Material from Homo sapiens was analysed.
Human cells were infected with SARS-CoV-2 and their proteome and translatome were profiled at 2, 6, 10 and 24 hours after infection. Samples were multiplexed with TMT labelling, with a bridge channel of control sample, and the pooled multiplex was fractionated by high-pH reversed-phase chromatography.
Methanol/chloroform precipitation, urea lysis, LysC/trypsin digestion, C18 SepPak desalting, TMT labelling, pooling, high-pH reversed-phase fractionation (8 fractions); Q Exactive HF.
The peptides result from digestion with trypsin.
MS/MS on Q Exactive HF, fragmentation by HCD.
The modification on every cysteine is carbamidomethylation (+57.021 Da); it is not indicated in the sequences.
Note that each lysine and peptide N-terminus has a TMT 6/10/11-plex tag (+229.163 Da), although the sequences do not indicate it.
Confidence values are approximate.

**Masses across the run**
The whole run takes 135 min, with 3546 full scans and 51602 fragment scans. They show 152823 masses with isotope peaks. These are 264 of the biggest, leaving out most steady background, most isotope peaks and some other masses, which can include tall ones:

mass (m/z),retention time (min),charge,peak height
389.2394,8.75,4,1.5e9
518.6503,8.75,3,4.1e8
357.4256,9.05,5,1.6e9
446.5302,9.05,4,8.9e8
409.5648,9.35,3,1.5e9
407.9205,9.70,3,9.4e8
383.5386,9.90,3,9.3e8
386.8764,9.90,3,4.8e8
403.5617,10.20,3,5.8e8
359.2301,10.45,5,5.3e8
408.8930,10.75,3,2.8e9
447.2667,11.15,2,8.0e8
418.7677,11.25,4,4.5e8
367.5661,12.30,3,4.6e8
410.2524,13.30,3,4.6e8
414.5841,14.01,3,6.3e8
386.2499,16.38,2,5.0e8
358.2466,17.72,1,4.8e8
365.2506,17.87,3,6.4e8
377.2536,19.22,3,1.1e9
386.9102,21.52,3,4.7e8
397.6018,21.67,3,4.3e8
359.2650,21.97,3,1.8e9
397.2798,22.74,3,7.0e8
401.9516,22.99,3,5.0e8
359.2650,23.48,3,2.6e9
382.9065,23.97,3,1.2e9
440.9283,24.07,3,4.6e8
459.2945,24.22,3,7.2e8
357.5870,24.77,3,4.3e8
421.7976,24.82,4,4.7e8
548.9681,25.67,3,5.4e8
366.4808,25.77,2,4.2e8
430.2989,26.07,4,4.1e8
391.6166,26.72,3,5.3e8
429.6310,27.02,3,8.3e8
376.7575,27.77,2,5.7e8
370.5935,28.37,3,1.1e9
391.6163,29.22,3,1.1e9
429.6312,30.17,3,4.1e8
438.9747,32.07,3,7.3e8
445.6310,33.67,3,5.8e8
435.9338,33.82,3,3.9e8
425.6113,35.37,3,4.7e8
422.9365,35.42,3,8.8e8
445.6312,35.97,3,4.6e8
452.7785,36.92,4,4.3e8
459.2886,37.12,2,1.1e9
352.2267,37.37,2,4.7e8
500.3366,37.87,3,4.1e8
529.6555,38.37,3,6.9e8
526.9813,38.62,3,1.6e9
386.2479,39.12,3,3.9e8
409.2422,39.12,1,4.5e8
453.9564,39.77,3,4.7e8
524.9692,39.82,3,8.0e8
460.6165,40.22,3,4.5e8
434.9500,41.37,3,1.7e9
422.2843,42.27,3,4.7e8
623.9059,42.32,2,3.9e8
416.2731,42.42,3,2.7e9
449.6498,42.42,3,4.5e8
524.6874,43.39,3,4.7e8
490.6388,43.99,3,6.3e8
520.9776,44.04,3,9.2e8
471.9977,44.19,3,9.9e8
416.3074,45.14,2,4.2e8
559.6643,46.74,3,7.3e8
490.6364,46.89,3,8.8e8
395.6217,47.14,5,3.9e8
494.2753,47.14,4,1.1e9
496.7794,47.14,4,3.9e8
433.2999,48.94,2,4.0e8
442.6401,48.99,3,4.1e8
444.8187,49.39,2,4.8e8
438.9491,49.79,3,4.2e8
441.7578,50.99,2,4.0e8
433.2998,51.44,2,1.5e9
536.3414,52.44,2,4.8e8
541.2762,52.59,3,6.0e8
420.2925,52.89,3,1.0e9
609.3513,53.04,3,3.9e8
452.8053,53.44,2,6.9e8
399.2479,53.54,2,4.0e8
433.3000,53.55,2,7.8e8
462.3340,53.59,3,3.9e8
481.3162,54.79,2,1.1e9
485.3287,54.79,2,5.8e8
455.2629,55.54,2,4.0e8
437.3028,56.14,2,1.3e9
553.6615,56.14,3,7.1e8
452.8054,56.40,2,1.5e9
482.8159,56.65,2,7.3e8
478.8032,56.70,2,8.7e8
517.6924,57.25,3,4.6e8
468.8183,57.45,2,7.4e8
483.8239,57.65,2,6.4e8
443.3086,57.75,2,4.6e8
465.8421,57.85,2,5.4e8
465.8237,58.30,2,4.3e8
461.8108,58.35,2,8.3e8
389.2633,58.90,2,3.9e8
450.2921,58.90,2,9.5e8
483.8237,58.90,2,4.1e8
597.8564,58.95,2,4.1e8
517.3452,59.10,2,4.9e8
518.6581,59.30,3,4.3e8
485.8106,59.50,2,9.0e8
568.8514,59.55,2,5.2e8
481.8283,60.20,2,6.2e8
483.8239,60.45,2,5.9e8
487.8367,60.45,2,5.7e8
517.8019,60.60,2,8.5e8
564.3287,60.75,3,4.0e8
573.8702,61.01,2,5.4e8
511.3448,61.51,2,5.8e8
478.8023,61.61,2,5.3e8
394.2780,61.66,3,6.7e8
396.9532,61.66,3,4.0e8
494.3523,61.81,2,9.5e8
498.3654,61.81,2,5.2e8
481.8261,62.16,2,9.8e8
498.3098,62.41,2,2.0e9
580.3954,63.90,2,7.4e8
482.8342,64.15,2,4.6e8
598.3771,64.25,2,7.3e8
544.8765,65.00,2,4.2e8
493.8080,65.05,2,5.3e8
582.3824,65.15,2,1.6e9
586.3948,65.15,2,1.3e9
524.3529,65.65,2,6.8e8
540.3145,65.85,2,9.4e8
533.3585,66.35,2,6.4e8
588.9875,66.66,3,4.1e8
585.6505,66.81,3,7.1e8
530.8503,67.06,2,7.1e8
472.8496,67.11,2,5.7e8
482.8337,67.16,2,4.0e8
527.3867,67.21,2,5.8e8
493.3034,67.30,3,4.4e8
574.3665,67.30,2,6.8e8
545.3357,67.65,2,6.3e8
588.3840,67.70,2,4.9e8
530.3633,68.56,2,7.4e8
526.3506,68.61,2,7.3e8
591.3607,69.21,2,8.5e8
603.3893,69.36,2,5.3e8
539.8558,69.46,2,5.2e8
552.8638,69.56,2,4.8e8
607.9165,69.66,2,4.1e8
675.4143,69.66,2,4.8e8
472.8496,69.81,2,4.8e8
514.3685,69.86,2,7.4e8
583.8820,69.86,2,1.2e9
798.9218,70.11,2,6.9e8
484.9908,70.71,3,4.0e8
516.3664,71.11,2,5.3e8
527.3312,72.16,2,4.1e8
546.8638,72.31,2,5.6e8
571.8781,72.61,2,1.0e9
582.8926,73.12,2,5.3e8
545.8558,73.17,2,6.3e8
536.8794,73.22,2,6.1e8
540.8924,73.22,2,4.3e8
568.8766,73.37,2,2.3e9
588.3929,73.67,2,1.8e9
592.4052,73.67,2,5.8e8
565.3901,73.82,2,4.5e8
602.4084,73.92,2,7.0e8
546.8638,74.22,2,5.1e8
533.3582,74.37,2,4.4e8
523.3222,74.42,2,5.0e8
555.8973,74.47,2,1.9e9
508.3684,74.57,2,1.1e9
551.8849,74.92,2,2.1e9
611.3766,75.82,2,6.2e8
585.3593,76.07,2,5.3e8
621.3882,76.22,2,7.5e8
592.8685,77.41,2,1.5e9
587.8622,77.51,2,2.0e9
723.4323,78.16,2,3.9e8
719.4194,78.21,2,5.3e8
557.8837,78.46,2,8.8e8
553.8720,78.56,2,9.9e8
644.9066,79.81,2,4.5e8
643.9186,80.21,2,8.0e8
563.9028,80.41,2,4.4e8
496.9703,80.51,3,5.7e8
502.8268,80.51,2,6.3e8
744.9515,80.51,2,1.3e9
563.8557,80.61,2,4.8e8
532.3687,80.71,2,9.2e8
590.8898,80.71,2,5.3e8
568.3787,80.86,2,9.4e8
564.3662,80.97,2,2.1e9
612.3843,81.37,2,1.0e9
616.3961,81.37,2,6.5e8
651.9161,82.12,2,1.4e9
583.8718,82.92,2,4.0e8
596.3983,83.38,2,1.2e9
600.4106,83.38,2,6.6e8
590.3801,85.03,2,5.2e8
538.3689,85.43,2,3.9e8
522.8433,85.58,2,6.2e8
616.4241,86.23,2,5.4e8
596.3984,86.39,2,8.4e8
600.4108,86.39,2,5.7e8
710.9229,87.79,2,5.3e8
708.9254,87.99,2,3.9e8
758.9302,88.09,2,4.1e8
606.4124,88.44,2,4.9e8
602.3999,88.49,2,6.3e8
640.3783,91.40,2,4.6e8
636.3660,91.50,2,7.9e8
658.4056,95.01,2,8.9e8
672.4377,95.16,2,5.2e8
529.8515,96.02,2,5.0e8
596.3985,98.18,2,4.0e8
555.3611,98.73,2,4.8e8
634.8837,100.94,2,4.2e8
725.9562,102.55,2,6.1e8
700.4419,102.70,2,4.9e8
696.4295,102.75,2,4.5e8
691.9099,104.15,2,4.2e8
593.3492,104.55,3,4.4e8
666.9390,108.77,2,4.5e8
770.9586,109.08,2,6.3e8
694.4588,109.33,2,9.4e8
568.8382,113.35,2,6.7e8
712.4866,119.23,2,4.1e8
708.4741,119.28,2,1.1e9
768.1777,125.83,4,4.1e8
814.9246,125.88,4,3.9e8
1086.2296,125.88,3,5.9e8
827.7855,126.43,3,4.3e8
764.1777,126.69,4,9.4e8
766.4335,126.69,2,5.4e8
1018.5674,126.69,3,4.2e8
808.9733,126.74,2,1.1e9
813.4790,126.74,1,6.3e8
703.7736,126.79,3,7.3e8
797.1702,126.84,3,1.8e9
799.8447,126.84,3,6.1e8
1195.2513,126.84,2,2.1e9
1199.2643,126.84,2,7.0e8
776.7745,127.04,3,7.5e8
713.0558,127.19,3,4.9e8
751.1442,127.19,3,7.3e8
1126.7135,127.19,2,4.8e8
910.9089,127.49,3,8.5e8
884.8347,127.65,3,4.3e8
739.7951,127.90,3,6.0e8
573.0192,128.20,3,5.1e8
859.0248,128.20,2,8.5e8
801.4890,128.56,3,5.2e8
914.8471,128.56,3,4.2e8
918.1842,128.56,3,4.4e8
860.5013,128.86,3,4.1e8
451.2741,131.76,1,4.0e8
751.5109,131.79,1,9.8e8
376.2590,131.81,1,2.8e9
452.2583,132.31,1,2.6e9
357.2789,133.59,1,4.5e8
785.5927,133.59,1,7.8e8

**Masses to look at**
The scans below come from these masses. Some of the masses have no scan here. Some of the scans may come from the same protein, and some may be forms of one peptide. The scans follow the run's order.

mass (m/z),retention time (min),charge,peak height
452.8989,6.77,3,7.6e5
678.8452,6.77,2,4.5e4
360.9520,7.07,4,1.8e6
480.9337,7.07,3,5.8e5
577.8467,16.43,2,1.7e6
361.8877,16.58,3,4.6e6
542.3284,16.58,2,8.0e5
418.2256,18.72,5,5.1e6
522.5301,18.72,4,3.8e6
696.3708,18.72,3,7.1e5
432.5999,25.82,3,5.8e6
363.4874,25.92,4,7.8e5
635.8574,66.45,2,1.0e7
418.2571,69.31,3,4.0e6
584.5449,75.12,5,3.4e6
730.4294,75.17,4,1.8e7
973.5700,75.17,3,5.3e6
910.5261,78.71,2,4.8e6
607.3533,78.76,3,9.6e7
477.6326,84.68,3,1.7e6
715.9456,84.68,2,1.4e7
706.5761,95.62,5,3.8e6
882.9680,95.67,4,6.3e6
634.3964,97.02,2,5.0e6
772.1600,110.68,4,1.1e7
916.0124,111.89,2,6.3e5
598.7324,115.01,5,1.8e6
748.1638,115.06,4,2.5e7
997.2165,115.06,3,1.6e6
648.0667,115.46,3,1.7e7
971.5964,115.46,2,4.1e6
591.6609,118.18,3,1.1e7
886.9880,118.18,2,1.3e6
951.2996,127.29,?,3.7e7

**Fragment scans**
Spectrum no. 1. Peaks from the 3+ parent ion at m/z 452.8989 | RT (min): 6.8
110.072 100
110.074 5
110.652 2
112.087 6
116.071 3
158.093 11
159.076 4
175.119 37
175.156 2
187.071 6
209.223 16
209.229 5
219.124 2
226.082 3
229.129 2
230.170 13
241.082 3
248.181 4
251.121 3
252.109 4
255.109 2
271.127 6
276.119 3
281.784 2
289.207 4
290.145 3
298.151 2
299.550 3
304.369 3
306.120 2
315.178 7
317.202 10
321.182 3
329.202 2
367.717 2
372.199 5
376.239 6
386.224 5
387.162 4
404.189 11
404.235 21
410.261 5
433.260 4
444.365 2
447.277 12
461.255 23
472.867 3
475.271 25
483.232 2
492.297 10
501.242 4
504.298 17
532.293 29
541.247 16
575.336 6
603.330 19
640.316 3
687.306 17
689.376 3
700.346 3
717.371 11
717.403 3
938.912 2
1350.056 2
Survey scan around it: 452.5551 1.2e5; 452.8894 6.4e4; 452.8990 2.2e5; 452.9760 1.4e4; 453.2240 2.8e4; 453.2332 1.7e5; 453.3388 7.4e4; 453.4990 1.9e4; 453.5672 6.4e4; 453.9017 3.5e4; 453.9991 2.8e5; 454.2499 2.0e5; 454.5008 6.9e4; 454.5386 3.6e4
Sequence: SSAQNVHNDR (confidence 0.99)
Source protein: Katanin p60 ATPase-containing subunit A1 (KATNA1, O75449)
Fragment ions:
imm(H)	110.072
imm(R-NH3)	112.087
y1-NH3	158.093
internal SA	159.076
y1	175.119
cleaved tag	230.170
internal HN	252.109
y4^2+	271.127
a1	289.207
y2	290.145
b1	317.202
a2	376.239
b2-H2O	386.224
y3-NH3	387.162
y3	404.189
b2	404.235
a3	447.277
b3	475.271
y4	541.247
a4	575.336
b4	603.330
y5	640.316
a5	689.376
b5-NH3	700.346
b5	717.371

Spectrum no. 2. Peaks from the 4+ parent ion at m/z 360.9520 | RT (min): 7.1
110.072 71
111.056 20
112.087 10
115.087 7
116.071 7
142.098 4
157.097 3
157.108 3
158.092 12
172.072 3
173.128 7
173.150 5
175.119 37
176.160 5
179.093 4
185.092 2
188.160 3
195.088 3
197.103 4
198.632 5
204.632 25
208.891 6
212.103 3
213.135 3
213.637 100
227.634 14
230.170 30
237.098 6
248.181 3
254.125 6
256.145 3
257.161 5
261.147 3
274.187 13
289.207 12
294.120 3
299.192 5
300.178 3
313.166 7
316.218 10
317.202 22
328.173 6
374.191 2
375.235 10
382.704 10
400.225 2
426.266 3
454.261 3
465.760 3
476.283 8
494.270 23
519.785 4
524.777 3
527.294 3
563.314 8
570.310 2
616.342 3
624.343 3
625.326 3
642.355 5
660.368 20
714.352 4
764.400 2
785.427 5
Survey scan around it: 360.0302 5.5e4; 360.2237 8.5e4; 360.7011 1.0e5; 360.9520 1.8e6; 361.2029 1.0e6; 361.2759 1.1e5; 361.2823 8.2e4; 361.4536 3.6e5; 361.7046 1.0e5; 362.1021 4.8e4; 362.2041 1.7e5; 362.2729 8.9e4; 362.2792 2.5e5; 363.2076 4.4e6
Sequence: SHGNRPSTTVR (confidence 0.99)
Source protein: Katanin p60 ATPase-containing subunit A1 (KATNA1, O75449)
Fragment ions:
imm(H)	110.072
imm(R-NH3)	112.087
internal PS-CO	157.097
y1-H2O	157.108
y1-NH3	158.092
internal GN	172.072
y1	175.119
internal PS	185.092
internal HG	195.088
b2^2+	227.634
cleaved tag	230.170
b3^2+	256.145
y2-NH3	257.161
b5^3+	261.147
y2	274.187
a1	289.207
b4^2+	313.166
b1	317.202
internal GNR	328.173
y3	375.235
b5-NH3^2+	382.704
y7-NH3^2+	400.225
a2	426.266
b2	454.261
y8^2+	465.760
y4	476.283
y9^2+	494.270
b8-H2O^2+	524.777
y5	563.314
b4	625.326
y6-H2O	642.355
y6	660.368
b5-NH3	764.400

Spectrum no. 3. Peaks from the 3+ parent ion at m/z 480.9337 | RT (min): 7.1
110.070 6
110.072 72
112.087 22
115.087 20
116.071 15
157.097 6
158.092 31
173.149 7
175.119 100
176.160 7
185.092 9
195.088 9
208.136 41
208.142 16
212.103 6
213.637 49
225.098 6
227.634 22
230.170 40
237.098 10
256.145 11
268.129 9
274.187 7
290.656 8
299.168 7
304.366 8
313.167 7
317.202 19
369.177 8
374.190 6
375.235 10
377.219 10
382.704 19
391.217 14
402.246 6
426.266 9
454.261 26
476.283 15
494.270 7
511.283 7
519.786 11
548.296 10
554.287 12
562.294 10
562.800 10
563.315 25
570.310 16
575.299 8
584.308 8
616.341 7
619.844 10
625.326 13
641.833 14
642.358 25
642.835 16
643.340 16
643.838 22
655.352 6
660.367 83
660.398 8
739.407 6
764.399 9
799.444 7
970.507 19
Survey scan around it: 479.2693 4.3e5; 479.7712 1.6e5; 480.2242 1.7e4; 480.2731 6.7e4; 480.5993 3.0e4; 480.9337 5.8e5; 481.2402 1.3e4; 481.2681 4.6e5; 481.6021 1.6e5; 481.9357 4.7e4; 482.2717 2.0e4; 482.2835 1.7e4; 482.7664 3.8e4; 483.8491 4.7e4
Same neutral mass as scan 2, at another charge and at about the same time. The peaks in common include scan 2's b4^2+, y1, y2, y3, y4, y5, y6 and y9^2+.
Sequence: SHGNRPSTTVR (confidence 0.99)
Source protein: Katanin p60 ATPase-containing subunit A1 (KATNA1, O75449)
Fragment ions:
imm(H)	110.072
imm(R-NH3)	112.087
internal PS-CO	157.097
y1-NH3	158.092
y1	175.119
internal PS	185.092
internal HG	195.088
b2^2+	227.634
cleaved tag	230.170
b3^2+	256.145
y2	274.187
b4^2+	313.167
b1	317.202
y3	375.235
b5-NH3^2+	382.704
b5^2+	391.217
a2	426.266
b2	454.261
y4	476.283
y9^2+	494.270
b3	511.283
y10-NH3^2+	554.287
y10^2+	562.800
y5	563.315
b9-H2O^2+	575.299
b9^2+	584.308
b4	625.326
y6-H2O	642.358
y6-NH3	643.340
y6	660.367
b5-NH3	764.399
y7-NH3	799.444
y9-NH3	970.507

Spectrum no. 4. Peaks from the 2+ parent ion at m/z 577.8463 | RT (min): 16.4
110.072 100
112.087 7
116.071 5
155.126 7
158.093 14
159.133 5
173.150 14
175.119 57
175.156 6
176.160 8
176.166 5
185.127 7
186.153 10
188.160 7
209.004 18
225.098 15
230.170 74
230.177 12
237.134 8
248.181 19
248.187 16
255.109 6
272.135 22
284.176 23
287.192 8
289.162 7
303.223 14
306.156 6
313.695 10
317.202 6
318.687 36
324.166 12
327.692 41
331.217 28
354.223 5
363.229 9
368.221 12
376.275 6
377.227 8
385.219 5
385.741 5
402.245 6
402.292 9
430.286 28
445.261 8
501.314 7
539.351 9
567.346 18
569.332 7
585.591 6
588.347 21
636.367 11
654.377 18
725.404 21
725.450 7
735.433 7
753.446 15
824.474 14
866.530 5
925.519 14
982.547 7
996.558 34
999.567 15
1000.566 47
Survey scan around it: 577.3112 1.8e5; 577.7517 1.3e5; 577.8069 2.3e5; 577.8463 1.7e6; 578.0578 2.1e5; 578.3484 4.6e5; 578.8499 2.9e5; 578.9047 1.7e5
Sequence: TVHSVINR (confidence 0.80); or TVHSVLNR (confidence 0.20)
The I/L forms fit the peaks equally well.
Source protein: Polypeptide N-acetylgalactosaminyltransferase 1 (GALNT1, Q10472) (or a close relative)
Fragment ions under the best match:
imm(H)	110.072
imm(R-NH3)	112.087
y1-NH3	158.093
y1	175.119
internal HS	225.098
cleaved tag	230.170
internal VH	237.134
y2-NH3	272.135
y2	289.162
a1	303.223
internal VHS-H2O	306.156
b4-H2O^2+	318.687
internal VHS	324.166
b4^2+	327.692
b1	331.217
b5-H2O^2+	368.221
b5^2+	377.227
y3-NH3	385.219
y3	402.245
a2	402.292
b2	430.286
y4	501.314
a3	539.351
b3	567.346
parent-NH3^2+	569.332
y5	588.347
b4-H2O	636.367
b4	654.377
y6	725.404
a5	725.450
b5-H2O	735.433
b5	753.446
y7	824.474
b6	866.530

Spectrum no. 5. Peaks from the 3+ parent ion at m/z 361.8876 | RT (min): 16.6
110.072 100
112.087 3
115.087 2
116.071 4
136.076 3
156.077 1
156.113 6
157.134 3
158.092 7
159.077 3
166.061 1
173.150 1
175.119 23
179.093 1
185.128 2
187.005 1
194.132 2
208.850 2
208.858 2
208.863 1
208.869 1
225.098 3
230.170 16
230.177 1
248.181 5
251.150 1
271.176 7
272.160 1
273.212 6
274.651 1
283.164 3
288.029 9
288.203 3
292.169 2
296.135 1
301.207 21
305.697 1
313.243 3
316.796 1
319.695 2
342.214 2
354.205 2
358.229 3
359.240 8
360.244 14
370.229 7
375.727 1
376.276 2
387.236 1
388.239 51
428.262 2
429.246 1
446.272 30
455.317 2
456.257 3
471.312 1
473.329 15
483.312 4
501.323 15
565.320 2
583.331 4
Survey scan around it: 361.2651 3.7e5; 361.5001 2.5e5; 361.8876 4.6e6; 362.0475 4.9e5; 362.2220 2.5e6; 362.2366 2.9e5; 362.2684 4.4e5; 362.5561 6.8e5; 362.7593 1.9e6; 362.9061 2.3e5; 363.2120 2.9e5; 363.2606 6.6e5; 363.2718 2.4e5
Sequence: ASLHSAIR (confidence 0.99)
Source protein: Pseudouridylate synthase PUS7L (PUS7L, Q9H0K6)
Fragment ions:
imm(H)	110.072
imm(R-NH3)	112.087
internal AI-CO	157.134
y1-NH3	158.092
internal SA	159.077
y1	175.119
internal AI	185.128
internal HS	225.098
cleaved tag	230.170
internal LH	251.150
y2-NH3	271.176
internal SAI	272.160
a1	273.212
y5-H2O^2+	283.164
y2	288.203
y5^2+	292.169
internal HSA	296.135
b1	301.207
b4^2+	319.695
y3-NH3	342.214
b5-H2O^2+	354.205
y3	359.240
a2	360.244
b2-H2O	370.229
b2	388.239
y4-H2O	428.262
y4-NH3	429.246
y4	446.272
a3	473.329
b3-H2O	483.312
b3	501.323
y5-H2O	565.320
y5	583.331

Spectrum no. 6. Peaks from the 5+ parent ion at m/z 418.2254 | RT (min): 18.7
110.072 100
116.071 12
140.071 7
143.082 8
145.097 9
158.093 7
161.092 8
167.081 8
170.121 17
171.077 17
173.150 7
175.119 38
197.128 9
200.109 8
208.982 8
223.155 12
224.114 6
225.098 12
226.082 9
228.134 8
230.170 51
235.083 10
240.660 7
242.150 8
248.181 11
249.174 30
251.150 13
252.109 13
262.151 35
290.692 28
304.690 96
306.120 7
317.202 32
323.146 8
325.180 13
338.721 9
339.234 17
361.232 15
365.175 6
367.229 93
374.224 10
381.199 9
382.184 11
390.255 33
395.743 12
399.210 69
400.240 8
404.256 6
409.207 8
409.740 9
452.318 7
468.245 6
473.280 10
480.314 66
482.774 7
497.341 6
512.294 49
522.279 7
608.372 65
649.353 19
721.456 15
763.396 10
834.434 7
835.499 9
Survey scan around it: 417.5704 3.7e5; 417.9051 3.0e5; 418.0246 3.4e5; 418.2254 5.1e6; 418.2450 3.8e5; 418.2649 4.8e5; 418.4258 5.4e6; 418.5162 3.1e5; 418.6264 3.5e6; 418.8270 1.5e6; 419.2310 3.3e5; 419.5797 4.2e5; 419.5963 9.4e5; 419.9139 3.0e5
Sequence: HLQLNETSTANHIHSR (confidence 0.99)
Source protein: Transmembrane protein 41A (TMEM41A, Q96HV5)
Fragment ions:
imm(H)	110.072
y1-NH3	158.093
y1	175.119
y3^2+	200.109
internal HI-CO	223.155
internal NH-CO	224.114
internal HS	225.098
internal LN	228.134
cleaved tag	230.170
b2^2+	240.660
internal LQ	242.150
internal HI	251.150
internal NH	252.109
y2	262.151
b3^2+	304.690
internal ANH	323.146
y5^2+	325.180
a1	339.234
b4^2+	361.232
b1	367.229
y3-H2O	381.199
y3-NH3	382.184
y3	399.210
y7-NH3^2+	409.207
b5-NH3^2+	409.740
a2	452.318
y8^2+	468.245
b2	480.314
b6^2+	482.774
y4	512.294
b3	608.372
y5	649.353
b4	721.456
y6	763.396
y7	834.434
b5	835.499

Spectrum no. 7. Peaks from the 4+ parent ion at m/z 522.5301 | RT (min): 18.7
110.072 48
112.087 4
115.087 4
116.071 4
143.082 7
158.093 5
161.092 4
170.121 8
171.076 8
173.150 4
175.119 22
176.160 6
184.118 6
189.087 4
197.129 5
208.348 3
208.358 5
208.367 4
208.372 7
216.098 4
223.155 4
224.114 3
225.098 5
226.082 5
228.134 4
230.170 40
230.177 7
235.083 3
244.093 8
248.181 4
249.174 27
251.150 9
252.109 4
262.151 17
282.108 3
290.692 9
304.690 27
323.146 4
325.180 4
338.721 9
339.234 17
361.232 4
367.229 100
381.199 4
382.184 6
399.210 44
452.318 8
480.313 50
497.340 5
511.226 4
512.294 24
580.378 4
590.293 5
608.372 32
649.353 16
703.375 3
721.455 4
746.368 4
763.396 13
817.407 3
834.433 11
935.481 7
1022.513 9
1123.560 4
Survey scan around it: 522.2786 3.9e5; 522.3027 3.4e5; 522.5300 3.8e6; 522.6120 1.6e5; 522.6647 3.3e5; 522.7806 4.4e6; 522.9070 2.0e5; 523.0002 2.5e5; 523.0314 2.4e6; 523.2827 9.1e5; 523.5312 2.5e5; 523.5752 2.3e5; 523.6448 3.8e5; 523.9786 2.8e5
The same neutral mass as scan 6, in a different charge state and at about the same time. The peaks in common include that scan's y1, y2, y3, y4, y5, y5^2+, y6 and y7.
Sequence: HLQLNETSTANHIHSR (confidence 0.99)
Source protein: Transmembrane protein 41A (TMEM41A, Q96HV5)
Fragment ions:
imm(H)	110.072
imm(R-NH3)	112.087
y1-NH3	158.093
internal TS-CO	161.092
internal TS-H2O	171.076
y1	175.119
b1^2+	184.118
internal TS	189.087
internal NE-CO	216.098
internal HI-CO	223.155
internal NH-CO	224.114
internal HS	225.098
internal NE-H2O	226.082
internal LN	228.134
cleaved tag	230.170
internal NE	244.093
internal HI	251.150
internal NH	252.109
y2	262.151
b3^2+	304.690
internal ANH	323.146
y5^2+	325.180
a1	339.234
b4^2+	361.232
b1	367.229
y3-H2O	381.199
y3-NH3	382.184
y3	399.210
a2	452.318
b2	480.313
y4	512.294
a3	580.378
b3	608.372
y5	649.353
b4	721.455
y6-NH3	746.368
y6	763.396
y7-NH3	817.407
y7	834.433
y8	935.481
y9	1022.513
y10	1123.560

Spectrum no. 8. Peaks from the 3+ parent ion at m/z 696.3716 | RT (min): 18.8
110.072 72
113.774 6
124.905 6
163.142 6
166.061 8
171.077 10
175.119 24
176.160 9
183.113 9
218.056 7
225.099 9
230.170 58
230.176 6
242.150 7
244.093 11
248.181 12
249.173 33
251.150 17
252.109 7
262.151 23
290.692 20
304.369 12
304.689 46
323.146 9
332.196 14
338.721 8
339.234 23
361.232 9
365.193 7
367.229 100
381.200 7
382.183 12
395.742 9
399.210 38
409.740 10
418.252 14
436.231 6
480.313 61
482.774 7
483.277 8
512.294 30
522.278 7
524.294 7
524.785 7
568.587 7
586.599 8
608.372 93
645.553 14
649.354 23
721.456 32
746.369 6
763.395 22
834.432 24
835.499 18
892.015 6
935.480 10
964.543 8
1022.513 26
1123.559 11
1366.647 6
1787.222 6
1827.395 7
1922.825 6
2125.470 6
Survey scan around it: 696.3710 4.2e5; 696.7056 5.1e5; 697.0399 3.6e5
The same neutral mass as scan 7, at another charge and at about the same time. The peaks in common include that scan's y3, y4, y5, y6, y7, y8, y9 and y10.
Sequence: HLQLNETSTANHIHSR (confidence 0.99)
Source protein: Transmembrane protein 41A (TMEM41A, Q96HV5)
Fragment ions:
imm(H)	110.072
y1	175.119
internal HS	225.099
cleaved tag	230.170
internal LQ	242.150
internal NE	244.093
internal HI	251.150
internal NH	252.109
y2	262.151
b3^2+	304.689
internal ANH	323.146
a1	339.234
b4^2+	361.232
internal NHI	365.193
b1	367.229
y3-H2O	381.200
y3-NH3	382.183
y3	399.210
b5-NH3^2+	409.740
b5^2+	418.252
internal ANHI	436.231
b2	480.313
b6^2+	482.774
b6^2+ 13C	483.277
y4	512.294
b7-H2O^2+	524.294
b7-NH3^2+	524.785
b3	608.372
y5	649.354
b4	721.456
y6-NH3	746.369
y6	763.395
y7	834.432
b5	835.499
y8	935.480
b6	964.543
y9	1022.513
y10	1123.559
y12	1366.647

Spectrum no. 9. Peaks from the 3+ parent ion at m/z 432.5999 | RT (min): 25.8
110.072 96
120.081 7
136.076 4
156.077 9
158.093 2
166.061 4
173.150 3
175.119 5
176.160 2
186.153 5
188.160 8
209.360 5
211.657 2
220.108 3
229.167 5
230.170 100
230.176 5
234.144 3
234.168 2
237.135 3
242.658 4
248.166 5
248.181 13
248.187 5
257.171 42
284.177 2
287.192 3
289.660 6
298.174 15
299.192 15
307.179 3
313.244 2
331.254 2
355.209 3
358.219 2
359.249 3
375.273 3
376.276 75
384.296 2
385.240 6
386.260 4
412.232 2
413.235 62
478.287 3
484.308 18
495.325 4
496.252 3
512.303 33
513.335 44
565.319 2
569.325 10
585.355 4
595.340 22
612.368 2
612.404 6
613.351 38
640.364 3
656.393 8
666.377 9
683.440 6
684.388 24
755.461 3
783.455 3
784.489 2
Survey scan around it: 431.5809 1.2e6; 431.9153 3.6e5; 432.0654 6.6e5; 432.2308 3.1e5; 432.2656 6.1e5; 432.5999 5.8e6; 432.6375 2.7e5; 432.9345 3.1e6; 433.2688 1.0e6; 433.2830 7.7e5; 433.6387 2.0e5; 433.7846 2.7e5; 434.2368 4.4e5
Sequence: S[Dehydrated]NVTAVHK (confidence 0.90)
Source protein: Isocitrate dehydrogenase [NAD] subunit alpha, mitochondrial (IDH3A, P50213)
Fragment ions:
imm(H)	110.072
cleaved tag	230.170
internal VH	237.135
y2^2+	257.171
b1	299.192
y1-NH3	359.249
y1	376.276
a2	385.240
b2	413.235
a3	484.308
y2-H2O	495.325
b3	512.303
y2	513.335
a4	585.355
b4-H2O	595.340
y3	612.404
b4	613.351
a5	656.393
b5-H2O	666.377
y4	683.440
b5	684.388
a6	755.461
b6	783.455
y5	784.489

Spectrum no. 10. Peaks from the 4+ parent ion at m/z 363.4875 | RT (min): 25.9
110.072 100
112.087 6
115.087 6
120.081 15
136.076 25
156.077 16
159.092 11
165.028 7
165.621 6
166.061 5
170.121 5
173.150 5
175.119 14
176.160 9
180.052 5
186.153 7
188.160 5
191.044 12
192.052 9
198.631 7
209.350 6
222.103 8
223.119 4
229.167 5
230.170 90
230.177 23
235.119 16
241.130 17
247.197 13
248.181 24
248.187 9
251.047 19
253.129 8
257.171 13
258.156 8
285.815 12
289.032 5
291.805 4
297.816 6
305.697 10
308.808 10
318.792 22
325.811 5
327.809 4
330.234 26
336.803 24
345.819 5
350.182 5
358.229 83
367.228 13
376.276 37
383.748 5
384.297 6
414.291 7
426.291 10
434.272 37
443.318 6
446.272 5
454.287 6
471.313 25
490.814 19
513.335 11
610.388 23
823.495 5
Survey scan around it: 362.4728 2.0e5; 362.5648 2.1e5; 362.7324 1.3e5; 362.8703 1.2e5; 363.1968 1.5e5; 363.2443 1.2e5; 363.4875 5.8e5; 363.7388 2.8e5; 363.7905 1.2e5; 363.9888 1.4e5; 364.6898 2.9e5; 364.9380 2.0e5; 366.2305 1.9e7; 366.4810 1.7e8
Sequence: QLLTRPHK (confidence 0.99)
Source protein: Telomerase protein component 1 (TEP1, Q99973)
Fragment ions:
imm(H)	110.072
imm(R-NH3)	112.087
cleaved tag	230.170
internal PH	235.119
y2^2+	257.171
internal TR	258.156
y3^2+	305.697
a1	330.234
b1	358.229
y1	376.276
y4^2+	383.748
y5^2+	434.272
a2	443.318
b2-NH3	454.287
b2	471.313
y6^2+	490.814
y2	513.335
y3	610.388

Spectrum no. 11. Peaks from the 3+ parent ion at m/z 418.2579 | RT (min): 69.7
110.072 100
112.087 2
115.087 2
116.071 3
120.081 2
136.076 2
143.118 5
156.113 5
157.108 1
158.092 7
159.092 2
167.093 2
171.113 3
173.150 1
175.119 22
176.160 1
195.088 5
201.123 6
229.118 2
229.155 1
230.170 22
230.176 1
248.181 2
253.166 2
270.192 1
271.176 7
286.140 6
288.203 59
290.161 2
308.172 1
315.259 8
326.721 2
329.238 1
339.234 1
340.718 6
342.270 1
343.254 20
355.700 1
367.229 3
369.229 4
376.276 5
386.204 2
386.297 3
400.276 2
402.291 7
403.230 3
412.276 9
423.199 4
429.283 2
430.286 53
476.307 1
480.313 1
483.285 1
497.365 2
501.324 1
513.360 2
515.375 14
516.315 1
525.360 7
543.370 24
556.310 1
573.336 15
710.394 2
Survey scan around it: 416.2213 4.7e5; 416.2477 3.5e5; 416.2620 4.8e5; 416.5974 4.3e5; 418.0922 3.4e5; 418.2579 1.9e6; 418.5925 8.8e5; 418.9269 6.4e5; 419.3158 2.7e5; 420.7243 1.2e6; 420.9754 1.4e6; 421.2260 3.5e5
Sequence: ISLHGIDLR (confidence 0.99)
Source protein: Telomerase protein component 1 (TEP1, Q99973)
Fragment ions:
imm(H)	110.072
imm(R-NH3)	112.087
internal GI-CO	143.118
y1-H2O	157.108
y1-NH3	158.092
internal HG-CO	167.093
internal GI	171.113
y1	175.119
internal HG	195.088
internal SL	201.123
internal ID	229.118
cleaved tag	230.170
y2-H2O	270.192
y2-NH3	271.176
internal GID	286.140
y2	288.203
internal LHG	308.172
a1	315.259
b4^2+	340.718
b1	343.254
y6^2+	355.700
b5^2+	369.229
y3-NH3	386.204
a2	402.291
y3	403.230
b2-H2O	412.276
internal HGID	423.199
b2	430.286
b7^2+	483.285
a3	515.375
y4	516.315
b3-H2O	525.360
b3	543.370
y5-NH3	556.310
y5	573.336
y6	710.394

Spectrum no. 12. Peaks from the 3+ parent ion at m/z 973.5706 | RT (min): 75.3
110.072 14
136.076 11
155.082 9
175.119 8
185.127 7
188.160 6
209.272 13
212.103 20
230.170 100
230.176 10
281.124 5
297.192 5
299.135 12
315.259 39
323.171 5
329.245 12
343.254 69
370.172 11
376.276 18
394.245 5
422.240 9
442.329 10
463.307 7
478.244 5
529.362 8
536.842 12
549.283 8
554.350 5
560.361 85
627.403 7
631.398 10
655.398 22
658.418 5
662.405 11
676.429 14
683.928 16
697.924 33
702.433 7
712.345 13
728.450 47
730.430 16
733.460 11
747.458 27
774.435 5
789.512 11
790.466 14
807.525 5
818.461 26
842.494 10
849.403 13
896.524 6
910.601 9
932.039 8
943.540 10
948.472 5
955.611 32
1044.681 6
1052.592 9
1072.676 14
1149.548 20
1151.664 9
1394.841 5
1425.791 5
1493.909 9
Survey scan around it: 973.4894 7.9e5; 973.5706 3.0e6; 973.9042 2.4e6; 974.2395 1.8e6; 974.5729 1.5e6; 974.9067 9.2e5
Sequence: LPTSSKPPGAVPSNALTNPAPSK (confidence 0.99)
Source protein: Mitochondrial antiviral-signaling protein (MAVS, Q7Z434)
Fragment ions:
internal PG	155.082
internal AL	185.127
internal NP	212.103
cleaved tag	230.170
internal PSN-H2O	281.124
internal PSN	299.135
a1	315.259
internal PPGA	323.171
b1	343.254
internal PSNA	370.172
y1	376.276
internal PPGAV	422.240
y2	463.307
b6^2+	536.842
y3	560.361
y4	631.398
b9^2+	662.405
b10^2+	697.924
y5	728.450
internal PTSSK	730.430
b11^2+	747.458
y6	842.494
b14^2+	896.524
b15^2+	932.039
y7	943.540
a6	1044.681
b6	1072.676
b10	1394.841
y12	1425.791
b11	1493.909

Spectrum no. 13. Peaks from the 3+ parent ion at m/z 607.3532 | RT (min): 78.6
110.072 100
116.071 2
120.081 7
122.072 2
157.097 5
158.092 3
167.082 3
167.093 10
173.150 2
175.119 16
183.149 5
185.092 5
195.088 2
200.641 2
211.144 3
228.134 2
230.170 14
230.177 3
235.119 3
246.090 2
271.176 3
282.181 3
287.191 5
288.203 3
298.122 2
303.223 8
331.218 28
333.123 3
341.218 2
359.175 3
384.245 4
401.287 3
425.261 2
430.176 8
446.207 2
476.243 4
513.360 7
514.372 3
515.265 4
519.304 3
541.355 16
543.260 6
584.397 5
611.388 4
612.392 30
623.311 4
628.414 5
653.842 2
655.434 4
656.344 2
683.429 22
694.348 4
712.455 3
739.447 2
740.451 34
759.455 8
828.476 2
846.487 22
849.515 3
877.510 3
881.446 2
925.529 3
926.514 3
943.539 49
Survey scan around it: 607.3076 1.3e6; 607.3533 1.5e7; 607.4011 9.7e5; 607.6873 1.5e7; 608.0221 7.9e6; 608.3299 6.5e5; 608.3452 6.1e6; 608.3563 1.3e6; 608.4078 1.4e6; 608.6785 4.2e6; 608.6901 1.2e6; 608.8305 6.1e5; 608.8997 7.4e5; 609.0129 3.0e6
Sequence: TPIAAGHPSMNLLLR (confidence 0.99)
Source protein: Isocitrate dehydrogenase [NAD] subunit alpha, mitochondrial (IDH3A, P50213)
Fragment ions:
imm(H)	110.072
internal PS-CO	157.097
y1-NH3	158.092
internal PS-H2O	167.082
internal GH-CO	167.093
y1	175.119
internal PI-CO	183.149
internal PS	185.092
internal GH	195.088
internal PI	211.144
internal NL	228.134
cleaved tag	230.170
internal HP	235.119
internal MN	246.090
y2-NH3	271.176
internal PIA	282.181
y2	288.203
a1	303.223
b1	331.218
internal SMN	333.123
internal NLL	341.218
internal MNL	359.175
y3	401.287
internal PSMN	430.176
internal SMNL	446.207
a3	513.360
y4	514.372
b3	541.355
internal PSMNL	543.260
a4	584.397
y5-NH3	611.388
b4	612.392
y5	628.414
b11^2+	653.842
a5	655.434
internal PSMNLL	656.344
b5	683.429
a6	712.455
b6	740.451
y6	759.455
y7-H2O	828.476
y7	846.487
a7	849.515
b7	877.510
y8-H2O	925.529
y8-NH3	926.514
y8	943.539

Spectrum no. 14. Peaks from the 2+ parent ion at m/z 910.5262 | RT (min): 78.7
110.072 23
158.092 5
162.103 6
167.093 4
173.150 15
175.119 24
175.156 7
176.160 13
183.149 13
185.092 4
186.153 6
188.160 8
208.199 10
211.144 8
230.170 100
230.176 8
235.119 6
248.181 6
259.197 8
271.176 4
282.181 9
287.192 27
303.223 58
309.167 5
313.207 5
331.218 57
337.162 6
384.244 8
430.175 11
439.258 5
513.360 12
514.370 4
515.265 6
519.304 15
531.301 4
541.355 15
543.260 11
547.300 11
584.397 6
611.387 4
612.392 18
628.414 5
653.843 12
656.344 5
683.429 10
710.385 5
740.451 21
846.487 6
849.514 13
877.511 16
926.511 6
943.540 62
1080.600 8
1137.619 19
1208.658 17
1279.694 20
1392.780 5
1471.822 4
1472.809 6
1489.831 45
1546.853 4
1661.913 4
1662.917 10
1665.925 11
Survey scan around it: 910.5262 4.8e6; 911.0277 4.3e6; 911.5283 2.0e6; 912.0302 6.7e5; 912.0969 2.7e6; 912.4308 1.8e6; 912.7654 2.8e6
Same neutral mass as scan 13, at another charge and at about the same time. Shared peaks include scan 13's b6, b7, b11^2+, y1, y4, y5, y7 and y8.
Sequence: TPIAAGHPSMNLLLR (confidence 0.99)
Source protein: Isocitrate dehydrogenase [NAD] subunit alpha, mitochondrial (IDH3A, P50213)
Fragment ions:
imm(H)	110.072
y1-NH3	158.092
y1	175.119
internal PI-CO	183.149
internal PS	185.092
internal PI	211.144
cleaved tag	230.170
internal HP	235.119
y2-NH3	271.176
internal PIA	282.181
a1	303.223
b1	331.218
internal AAGH	337.162
internal PSMN	430.175
b7^2+	439.258
a3	513.360
y4	514.370
b9^2+	531.301
b3	541.355
internal PSMNL	543.260
internal PIAAGH	547.300
a4	584.397
y5-NH3	611.387
b4	612.392
y5	628.414
b11^2+	653.843
internal PSMNLL	656.344
b5	683.429
b12^2+	710.385
b6	740.451
y7	846.487
a7	849.514
b7	877.511
y8-NH3	926.511
y8	943.540
y9	1080.600
y10	1137.619
y11	1208.658
y12	1279.694
y13	1392.780
y14-H2O	1471.822
y14-NH3	1472.809
y14	1489.831

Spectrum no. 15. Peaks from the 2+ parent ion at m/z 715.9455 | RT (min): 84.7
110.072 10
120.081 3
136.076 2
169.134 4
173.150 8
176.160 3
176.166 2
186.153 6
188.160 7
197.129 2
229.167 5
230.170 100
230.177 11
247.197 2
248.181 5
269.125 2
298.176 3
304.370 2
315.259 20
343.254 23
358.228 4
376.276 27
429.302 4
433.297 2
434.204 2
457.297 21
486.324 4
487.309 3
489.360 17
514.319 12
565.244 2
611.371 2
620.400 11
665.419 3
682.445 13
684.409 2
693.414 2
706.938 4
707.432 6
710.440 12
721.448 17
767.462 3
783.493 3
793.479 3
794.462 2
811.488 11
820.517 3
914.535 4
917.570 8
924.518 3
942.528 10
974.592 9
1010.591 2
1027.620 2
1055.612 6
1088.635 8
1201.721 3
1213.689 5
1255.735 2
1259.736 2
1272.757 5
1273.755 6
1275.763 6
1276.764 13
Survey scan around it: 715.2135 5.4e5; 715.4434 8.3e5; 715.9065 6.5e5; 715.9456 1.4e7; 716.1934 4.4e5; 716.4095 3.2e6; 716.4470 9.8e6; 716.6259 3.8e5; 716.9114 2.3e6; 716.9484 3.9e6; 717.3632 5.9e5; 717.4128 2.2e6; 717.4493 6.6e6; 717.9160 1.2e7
Sequence: LNGPVTMLK (confidence 0.99)
Source protein: Polypeptide N-acetylgalactosaminyltransferase 1 (GALNT1, Q10472)
Fragment ions:
internal PV-CO	169.134
internal PV	197.129
cleaved tag	230.170
internal NGP	269.125
internal PVT	298.176
a1	315.259
b1	343.254
y1	376.276
a2	429.302
b2	457.297
a3	486.324
y2	489.360
b3	514.319
b4	611.371
y3	620.400
a5	682.445
b5-NH3	693.414
parent-H2O^2+	706.938
parent-NH3^2+	707.432
b5	710.440
y4	721.448
a6	783.493
b6-H2O	793.479
b6-NH3	794.462
b6	811.488
y5	820.517
a7	914.535
y6	917.570
b7-H2O	924.518
b7	942.528
y7	974.592
a8	1027.620
b8	1055.612
y8	1088.635

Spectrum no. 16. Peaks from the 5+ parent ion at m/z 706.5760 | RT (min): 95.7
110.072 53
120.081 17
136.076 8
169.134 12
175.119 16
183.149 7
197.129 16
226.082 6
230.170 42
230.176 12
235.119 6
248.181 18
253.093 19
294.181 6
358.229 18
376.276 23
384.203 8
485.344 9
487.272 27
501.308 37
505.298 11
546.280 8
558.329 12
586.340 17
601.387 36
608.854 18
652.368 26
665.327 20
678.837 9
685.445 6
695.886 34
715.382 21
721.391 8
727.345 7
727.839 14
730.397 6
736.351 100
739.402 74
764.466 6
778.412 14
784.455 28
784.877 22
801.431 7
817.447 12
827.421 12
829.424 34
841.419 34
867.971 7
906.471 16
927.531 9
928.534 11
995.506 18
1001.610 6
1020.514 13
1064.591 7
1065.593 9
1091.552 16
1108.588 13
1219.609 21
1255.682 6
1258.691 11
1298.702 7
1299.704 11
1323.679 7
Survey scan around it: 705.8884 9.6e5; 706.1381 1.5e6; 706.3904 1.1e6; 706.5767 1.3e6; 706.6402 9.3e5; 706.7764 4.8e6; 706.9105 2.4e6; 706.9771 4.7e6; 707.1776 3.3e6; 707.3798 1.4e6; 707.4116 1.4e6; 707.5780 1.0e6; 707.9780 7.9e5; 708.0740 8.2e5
Sequence: QFCLQNAQHDPLLTGVSSSTNPFRPQK (confidence 0.99)
Source protein: Guanine nucleotide-binding protein G(I)/G(S)/G(O) subunit gamma-5B (GNG5B, A0A804HLA8) (or a close relative)
Fragment ions:
imm(H)	110.072
imm(F)	120.081
cleaved tag	230.170
internal HD	253.093
b1	358.229
y1	376.276
y6^2+	501.308
b2	505.298
y7^2+	558.329
y3	601.387
y8^2+	608.854
y9^2+	652.368
b3	665.327
b9^2+	678.837
y10^2+	695.886
b10-H2O^2+	727.345
b10-NH3^2+	727.839
y11-H2O^2+	730.397
b10^2+	736.351
y11^2+	739.402
b4	778.412
b11^2+	784.877
y13^2+	817.447
b12^2+	841.419
y14^2+	867.971
b5	906.471
y6	1001.610
b6	1020.514
b7	1091.552
b8	1219.609

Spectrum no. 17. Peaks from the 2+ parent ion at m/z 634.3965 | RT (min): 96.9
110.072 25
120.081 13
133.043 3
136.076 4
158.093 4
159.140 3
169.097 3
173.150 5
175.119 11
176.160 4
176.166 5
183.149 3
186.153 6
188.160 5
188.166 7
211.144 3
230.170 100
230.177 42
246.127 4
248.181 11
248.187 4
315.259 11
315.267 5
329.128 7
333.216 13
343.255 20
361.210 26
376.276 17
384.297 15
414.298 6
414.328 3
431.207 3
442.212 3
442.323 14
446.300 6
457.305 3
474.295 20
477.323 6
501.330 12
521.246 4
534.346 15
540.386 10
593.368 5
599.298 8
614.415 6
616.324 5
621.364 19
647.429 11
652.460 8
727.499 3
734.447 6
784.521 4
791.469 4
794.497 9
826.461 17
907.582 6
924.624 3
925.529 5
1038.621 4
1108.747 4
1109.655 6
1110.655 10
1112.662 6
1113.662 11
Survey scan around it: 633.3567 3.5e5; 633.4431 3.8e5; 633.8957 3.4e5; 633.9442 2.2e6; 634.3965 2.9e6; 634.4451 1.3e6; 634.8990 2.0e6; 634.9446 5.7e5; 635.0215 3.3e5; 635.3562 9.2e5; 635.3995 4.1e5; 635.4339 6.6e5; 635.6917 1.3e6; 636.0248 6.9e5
Sequence: LVPLPACLR (confidence 0.90)
Source protein: Telomerase protein component 1 (TEP1, Q99973)
Fragment ions:
imm(C(cam))	133.043
y1-NH3	158.093
y1	175.119
cleaved tag	230.170
a1	315.259
b1	343.255
a2	414.328
y3-NH3	431.207
b2	442.323
y5-NH3	599.298
y5	616.324
b4	652.460
y7	826.461
y8	925.529

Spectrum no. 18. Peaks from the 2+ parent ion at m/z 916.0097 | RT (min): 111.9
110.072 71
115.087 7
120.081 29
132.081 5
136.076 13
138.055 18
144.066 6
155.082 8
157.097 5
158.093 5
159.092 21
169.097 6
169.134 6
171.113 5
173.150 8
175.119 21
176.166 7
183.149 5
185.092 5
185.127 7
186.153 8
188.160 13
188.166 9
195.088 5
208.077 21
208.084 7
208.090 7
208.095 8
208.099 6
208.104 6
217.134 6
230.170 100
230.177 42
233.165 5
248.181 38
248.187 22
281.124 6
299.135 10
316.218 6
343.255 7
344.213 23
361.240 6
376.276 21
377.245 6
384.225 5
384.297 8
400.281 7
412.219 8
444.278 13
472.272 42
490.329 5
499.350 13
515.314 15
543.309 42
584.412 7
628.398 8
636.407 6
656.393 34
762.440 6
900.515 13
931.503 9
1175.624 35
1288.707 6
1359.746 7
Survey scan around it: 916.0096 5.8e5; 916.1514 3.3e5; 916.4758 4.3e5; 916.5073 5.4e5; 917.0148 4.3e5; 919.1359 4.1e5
Sequence: NQALPFPSNITLMR (confidence 0.90)
Source protein: Telomerase protein component 1 (TEP1, Q99973)
Fragment ions:
imm(F)	120.081
y1-NH3	158.093
y1	175.119
cleaved tag	230.170
internal PSN-H2O	281.124
internal PSN	299.135
a1	316.218
b1	344.213
internal PSNI	412.219
a2	444.278
b2	472.272
a3	515.314
b3	543.309
a4	628.398
b4	656.393
b6	900.515
y8	931.503
y10	1175.624
y11	1288.707
y12	1359.746

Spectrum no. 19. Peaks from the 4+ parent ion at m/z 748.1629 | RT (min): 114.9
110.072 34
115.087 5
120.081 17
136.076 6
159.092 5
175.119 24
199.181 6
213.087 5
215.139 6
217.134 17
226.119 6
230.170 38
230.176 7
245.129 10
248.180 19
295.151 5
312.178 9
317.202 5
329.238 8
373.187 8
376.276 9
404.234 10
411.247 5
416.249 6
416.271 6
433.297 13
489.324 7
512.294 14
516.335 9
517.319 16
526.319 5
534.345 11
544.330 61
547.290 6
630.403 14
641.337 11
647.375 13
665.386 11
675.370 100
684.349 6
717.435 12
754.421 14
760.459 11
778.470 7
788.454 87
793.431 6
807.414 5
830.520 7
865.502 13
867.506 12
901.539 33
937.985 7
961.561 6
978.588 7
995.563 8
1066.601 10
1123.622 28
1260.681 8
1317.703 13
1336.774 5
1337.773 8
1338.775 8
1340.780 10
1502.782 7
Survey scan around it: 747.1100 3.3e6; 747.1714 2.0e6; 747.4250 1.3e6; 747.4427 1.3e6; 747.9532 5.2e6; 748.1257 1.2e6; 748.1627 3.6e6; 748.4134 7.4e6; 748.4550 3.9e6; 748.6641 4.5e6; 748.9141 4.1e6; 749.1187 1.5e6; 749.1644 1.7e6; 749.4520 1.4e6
Sequence: VSQMLILTPFQGQGHGAQLLETVHR (confidence 0.99)
Source protein: Histone acetyltransferase type B catalytic subunit (HAT1, O14929)
Fragment ions:
imm(H)	110.072
imm(F)	120.081
y1	175.119
internal LT	215.139
internal PF-CO	217.134
cleaved tag	230.170
internal PF	245.129
y2-NH3	295.151
y2	312.178
b1	329.238
internal QML	373.187
y3	411.247
b2	416.271
y4	512.294
a3	516.335
b3-H2O	526.319
b3	544.330
y5	641.337
a4	647.375
b4	675.370
y6	754.421
a5	760.459
b5	788.454
y15-NH3^2+	807.414
y7	867.506
b6	901.539
y17^2+	937.985
y8	995.563
y9	1066.601
y10	1123.622
y11	1260.681
y12	1317.703
y14	1502.782

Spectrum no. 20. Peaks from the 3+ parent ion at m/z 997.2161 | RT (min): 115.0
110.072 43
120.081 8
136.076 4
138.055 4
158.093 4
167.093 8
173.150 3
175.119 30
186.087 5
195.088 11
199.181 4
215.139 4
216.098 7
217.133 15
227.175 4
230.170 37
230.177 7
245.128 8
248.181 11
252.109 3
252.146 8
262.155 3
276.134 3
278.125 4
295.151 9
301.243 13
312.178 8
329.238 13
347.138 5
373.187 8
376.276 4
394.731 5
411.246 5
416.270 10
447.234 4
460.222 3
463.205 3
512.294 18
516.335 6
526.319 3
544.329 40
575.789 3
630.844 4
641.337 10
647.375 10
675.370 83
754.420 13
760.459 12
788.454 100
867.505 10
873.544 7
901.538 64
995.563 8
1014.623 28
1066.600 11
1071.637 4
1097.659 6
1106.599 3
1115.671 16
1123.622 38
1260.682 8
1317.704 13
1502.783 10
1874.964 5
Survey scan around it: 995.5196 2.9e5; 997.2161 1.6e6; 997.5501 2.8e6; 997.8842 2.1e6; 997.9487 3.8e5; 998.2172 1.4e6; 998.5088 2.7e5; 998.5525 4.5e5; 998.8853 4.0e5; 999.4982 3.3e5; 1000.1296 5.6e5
Same neutral mass as scan 19, in a different charge state and at about the same time. Recurring here: scan 19's y6, y7, y8, y9, y10, y11, y12 and y14.
Sequence: VSQMLILTPFQGQGHGAQLLETVHR (confidence 0.99)
Source protein: Histone acetyltransferase type B catalytic subunit (HAT1, O14929)
Fragment ions:
imm(H)	110.072
imm(F)	120.081
y1-NH3	158.093
internal GH-CO	167.093
y1	175.119
internal QG	186.087
internal GH	195.088
internal LI-CO	199.181
internal LT	215.139
internal SQ	216.098
internal PF-CO	217.133
internal LI	227.175
cleaved tag	230.170
internal PF	245.128
internal GHG	252.109
internal FQ	276.134
y2-NH3	295.151
a1	301.243
y2	312.178
b1	329.238
internal SQM	347.138
internal QML	373.187
y3	411.246
b2	416.270
internal SQML	460.222
y4	512.294
a3	516.335
b3-H2O	526.319
b3	544.329
y11^2+	630.844
y5	641.337
a4	647.375
b4	675.370
y6	754.420
a5	760.459
b5	788.454
y7	867.505
a6	873.544
b6	901.538
y8	995.563
b7	1014.623
y9	1066.600
b8-H2O	1097.659
y10-NH3	1106.599
b8	1115.671
y10	1123.622
y11	1260.682
y12	1317.704
y14	1502.783
y17	1874.964

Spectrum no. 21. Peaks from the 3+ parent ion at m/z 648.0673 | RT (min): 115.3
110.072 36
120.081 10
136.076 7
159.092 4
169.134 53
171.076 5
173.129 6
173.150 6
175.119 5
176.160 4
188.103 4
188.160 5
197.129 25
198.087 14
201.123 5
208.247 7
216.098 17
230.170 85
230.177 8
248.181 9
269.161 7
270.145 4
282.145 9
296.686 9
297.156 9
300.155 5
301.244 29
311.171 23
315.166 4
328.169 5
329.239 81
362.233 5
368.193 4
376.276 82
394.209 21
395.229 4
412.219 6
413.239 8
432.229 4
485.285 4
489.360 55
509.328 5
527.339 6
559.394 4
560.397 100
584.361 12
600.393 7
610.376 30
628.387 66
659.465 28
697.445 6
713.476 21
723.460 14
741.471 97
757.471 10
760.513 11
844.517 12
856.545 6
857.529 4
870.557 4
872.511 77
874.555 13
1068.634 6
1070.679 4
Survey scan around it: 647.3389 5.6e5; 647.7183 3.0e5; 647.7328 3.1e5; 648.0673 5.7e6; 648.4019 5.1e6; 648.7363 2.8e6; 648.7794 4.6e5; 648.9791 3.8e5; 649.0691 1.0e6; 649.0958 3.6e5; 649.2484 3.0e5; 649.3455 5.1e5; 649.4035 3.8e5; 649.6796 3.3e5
Sequence: VPTTLMPVNTVALK (confidence 0.99)
Source protein: Mitochondrial antiviral-signaling protein (MAVS, Q7Z434)
Fragment ions:
internal PV-CO	169.134
internal TV-CO	173.129
internal NT-CO	188.103
internal PV	197.129
internal NT-H2O	198.087
internal TV	201.123
internal NT	216.098
cleaved tag	230.170
internal PTT-H2O	282.145
internal VNT-H2O	297.156
internal PTT	300.155
a1	301.244
internal PVN	311.171
internal VNT	315.166
internal MPV	328.169
b1	329.239
y1	376.276
internal PVNT	412.219
internal PTTL	413.239
y2	489.360
b3-H2O	509.328
b3	527.339
y3	560.397
a4	600.393
b4-H2O	610.376
b4	628.387
y4	659.465
a5	713.476
b5-H2O	723.460
b5	741.471
y5	760.513
a6	844.517
y6-H2O	856.545
y6-NH3	857.529
b6	872.511
y6	874.555
b8	1068.634
y8	1070.679

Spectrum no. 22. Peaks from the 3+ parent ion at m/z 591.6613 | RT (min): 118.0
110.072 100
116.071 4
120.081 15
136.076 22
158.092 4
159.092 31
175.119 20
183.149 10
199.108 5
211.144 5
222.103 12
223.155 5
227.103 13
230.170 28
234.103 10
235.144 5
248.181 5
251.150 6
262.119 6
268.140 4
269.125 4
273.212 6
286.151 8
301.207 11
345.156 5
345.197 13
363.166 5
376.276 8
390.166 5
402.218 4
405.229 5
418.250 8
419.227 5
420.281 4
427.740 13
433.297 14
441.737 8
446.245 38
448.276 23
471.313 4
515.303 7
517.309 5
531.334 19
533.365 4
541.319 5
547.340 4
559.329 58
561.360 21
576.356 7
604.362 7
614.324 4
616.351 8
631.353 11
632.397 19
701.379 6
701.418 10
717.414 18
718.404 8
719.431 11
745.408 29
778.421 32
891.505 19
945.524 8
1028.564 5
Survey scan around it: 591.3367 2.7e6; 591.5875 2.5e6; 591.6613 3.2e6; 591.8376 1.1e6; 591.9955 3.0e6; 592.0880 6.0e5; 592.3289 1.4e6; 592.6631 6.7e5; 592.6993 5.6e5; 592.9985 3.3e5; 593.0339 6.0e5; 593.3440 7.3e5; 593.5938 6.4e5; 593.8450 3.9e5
Sequence: DTLWHLFNTLQR (confidence 0.99)
Source protein: Mitochondrial antiviral-signaling protein (MAVS, Q7Z434)
Fragment ions:
imm(H)	110.072
imm(F)	120.081
y1-NH3	158.092
imm(W)	159.092
y1	175.119
internal HL-CO	223.155
cleaved tag	230.170
internal HL	251.150
internal FN	262.119
y2-NH3	286.151
internal FNT-H2O	345.156
b1	345.197
internal FNT	363.166
a2	418.250
b5^2+	441.737
b2	446.245
y4	517.309
a3	531.334
b3-H2O	541.319
b3	559.329
y5-NH3	614.324
y5	631.353
a4	717.414
b4	745.408
y6	778.421
y7	891.505
y8	1028.564

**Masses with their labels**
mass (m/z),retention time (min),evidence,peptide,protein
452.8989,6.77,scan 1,SSAQNVHNDR,KATNA1
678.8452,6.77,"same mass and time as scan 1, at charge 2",SSAQNVHNDR,KATNA1
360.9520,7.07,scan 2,SHGNRPSTTVR,KATNA1
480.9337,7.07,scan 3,SHGNRPSTTVR,KATNA1
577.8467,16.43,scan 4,TVHSVINR (I or L uncertain),GALNT1 (or a close relative)
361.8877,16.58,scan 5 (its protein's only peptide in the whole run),ASLHSAIR,PUS7L (rests on one peptide)
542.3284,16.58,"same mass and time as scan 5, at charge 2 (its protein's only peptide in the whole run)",ASLHSAIR,PUS7L (rests on one peptide)
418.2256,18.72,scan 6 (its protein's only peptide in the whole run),HLQLNETSTANHIHSR,TMEM41A (rests on one peptide)
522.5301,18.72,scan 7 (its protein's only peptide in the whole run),HLQLNETSTANHIHSR,TMEM41A (rests on one peptide)
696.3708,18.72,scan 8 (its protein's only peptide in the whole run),HLQLNETSTANHIHSR,TMEM41A (rests on one peptide)
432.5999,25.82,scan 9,S[Dehydrated]NVTAVHK,IDH3A
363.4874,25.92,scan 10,QLLTRPHK,TEP1
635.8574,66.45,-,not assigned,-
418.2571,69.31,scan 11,ISLHGIDLR,TEP1
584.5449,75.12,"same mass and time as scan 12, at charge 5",LPTSSKPPGAVPSNALTNPAPSK,MAVS
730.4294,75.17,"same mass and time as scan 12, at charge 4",LPTSSKPPGAVPSNALTNPAPSK,MAVS
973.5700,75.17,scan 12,LPTSSKPPGAVPSNALTNPAPSK,MAVS
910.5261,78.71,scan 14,TPIAAGHPSMNLLLR,IDH3A
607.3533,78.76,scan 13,TPIAAGHPSMNLLLR,IDH3A
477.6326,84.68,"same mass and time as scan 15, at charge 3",LNGPVTMLK,GALNT1
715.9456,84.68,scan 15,LNGPVTMLK,GALNT1
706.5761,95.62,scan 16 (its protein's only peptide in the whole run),QFCLQNAQHDPLLTGVSSSTNPFRPQK,GNG5B (or a close relative) (rests on one peptide)
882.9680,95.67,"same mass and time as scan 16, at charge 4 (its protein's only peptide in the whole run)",QFCLQNAQHDPLLTGVSSSTNPFRPQK,GNG5B (or a close relative) (rests on one peptide)
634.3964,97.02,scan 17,LVPLPACLR,TEP1
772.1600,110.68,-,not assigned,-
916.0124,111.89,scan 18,NQALPFPSNITLMR,TEP1
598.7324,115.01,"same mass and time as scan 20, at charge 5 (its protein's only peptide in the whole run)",VSQMLILTPFQGQGHGAQLLETVHR,HAT1 (rests on one peptide)
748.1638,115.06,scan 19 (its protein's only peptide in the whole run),VSQMLILTPFQGQGHGAQLLETVHR,HAT1 (rests on one peptide)
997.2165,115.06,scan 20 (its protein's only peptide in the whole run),VSQMLILTPFQGQGHGAQLLETVHR,HAT1 (rests on one peptide)
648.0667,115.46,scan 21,VPTTLMPVNTVALK,MAVS
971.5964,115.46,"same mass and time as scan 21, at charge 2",VPTTLMPVNTVALK,MAVS
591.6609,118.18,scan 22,DTLWHLFNTLQR,MAVS
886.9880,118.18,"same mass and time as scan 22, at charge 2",DTLWHLFNTLQR,MAVS
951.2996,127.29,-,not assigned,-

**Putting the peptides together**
- Scans 1, 2 and 3: 2 peptides of Katanin p60 ATPase-containing subunit A1 (KATNA1, O75449). These scans cover residues 125-135 and 139-148 of its 491 residues.
- Scans 4 and 15: 2 peptides of Polypeptide N-acetylgalactosaminyltransferase 1 (GALNT1, Q10472). These scans cover residues 135-142 and 488-496 of its 559 residues. 1 of the peptides could also come from a close relative.
- Scans 9, 13 and 14: 2 peptides of Isocitrate dehydrogenase [NAD] subunit alpha, mitochondrial (IDH3A, P50213). These scans cover residues 101-115 and 193-200 of its 366 residues.
- Scans 10, 11, 17 and 18: 4 peptides of Telomerase protein component 1 (TEP1, Q99973). These scans cover residues 354-362, 582-595, 934-942 and 2040-2047 of its 2627 residues.
- Scans 12, 21 and 22: 3 peptides of Mitochondrial antiviral-signaling protein (MAVS, Q7Z434). These scans cover residues 53-64, 298-311 and 326-348 of its 540 residues.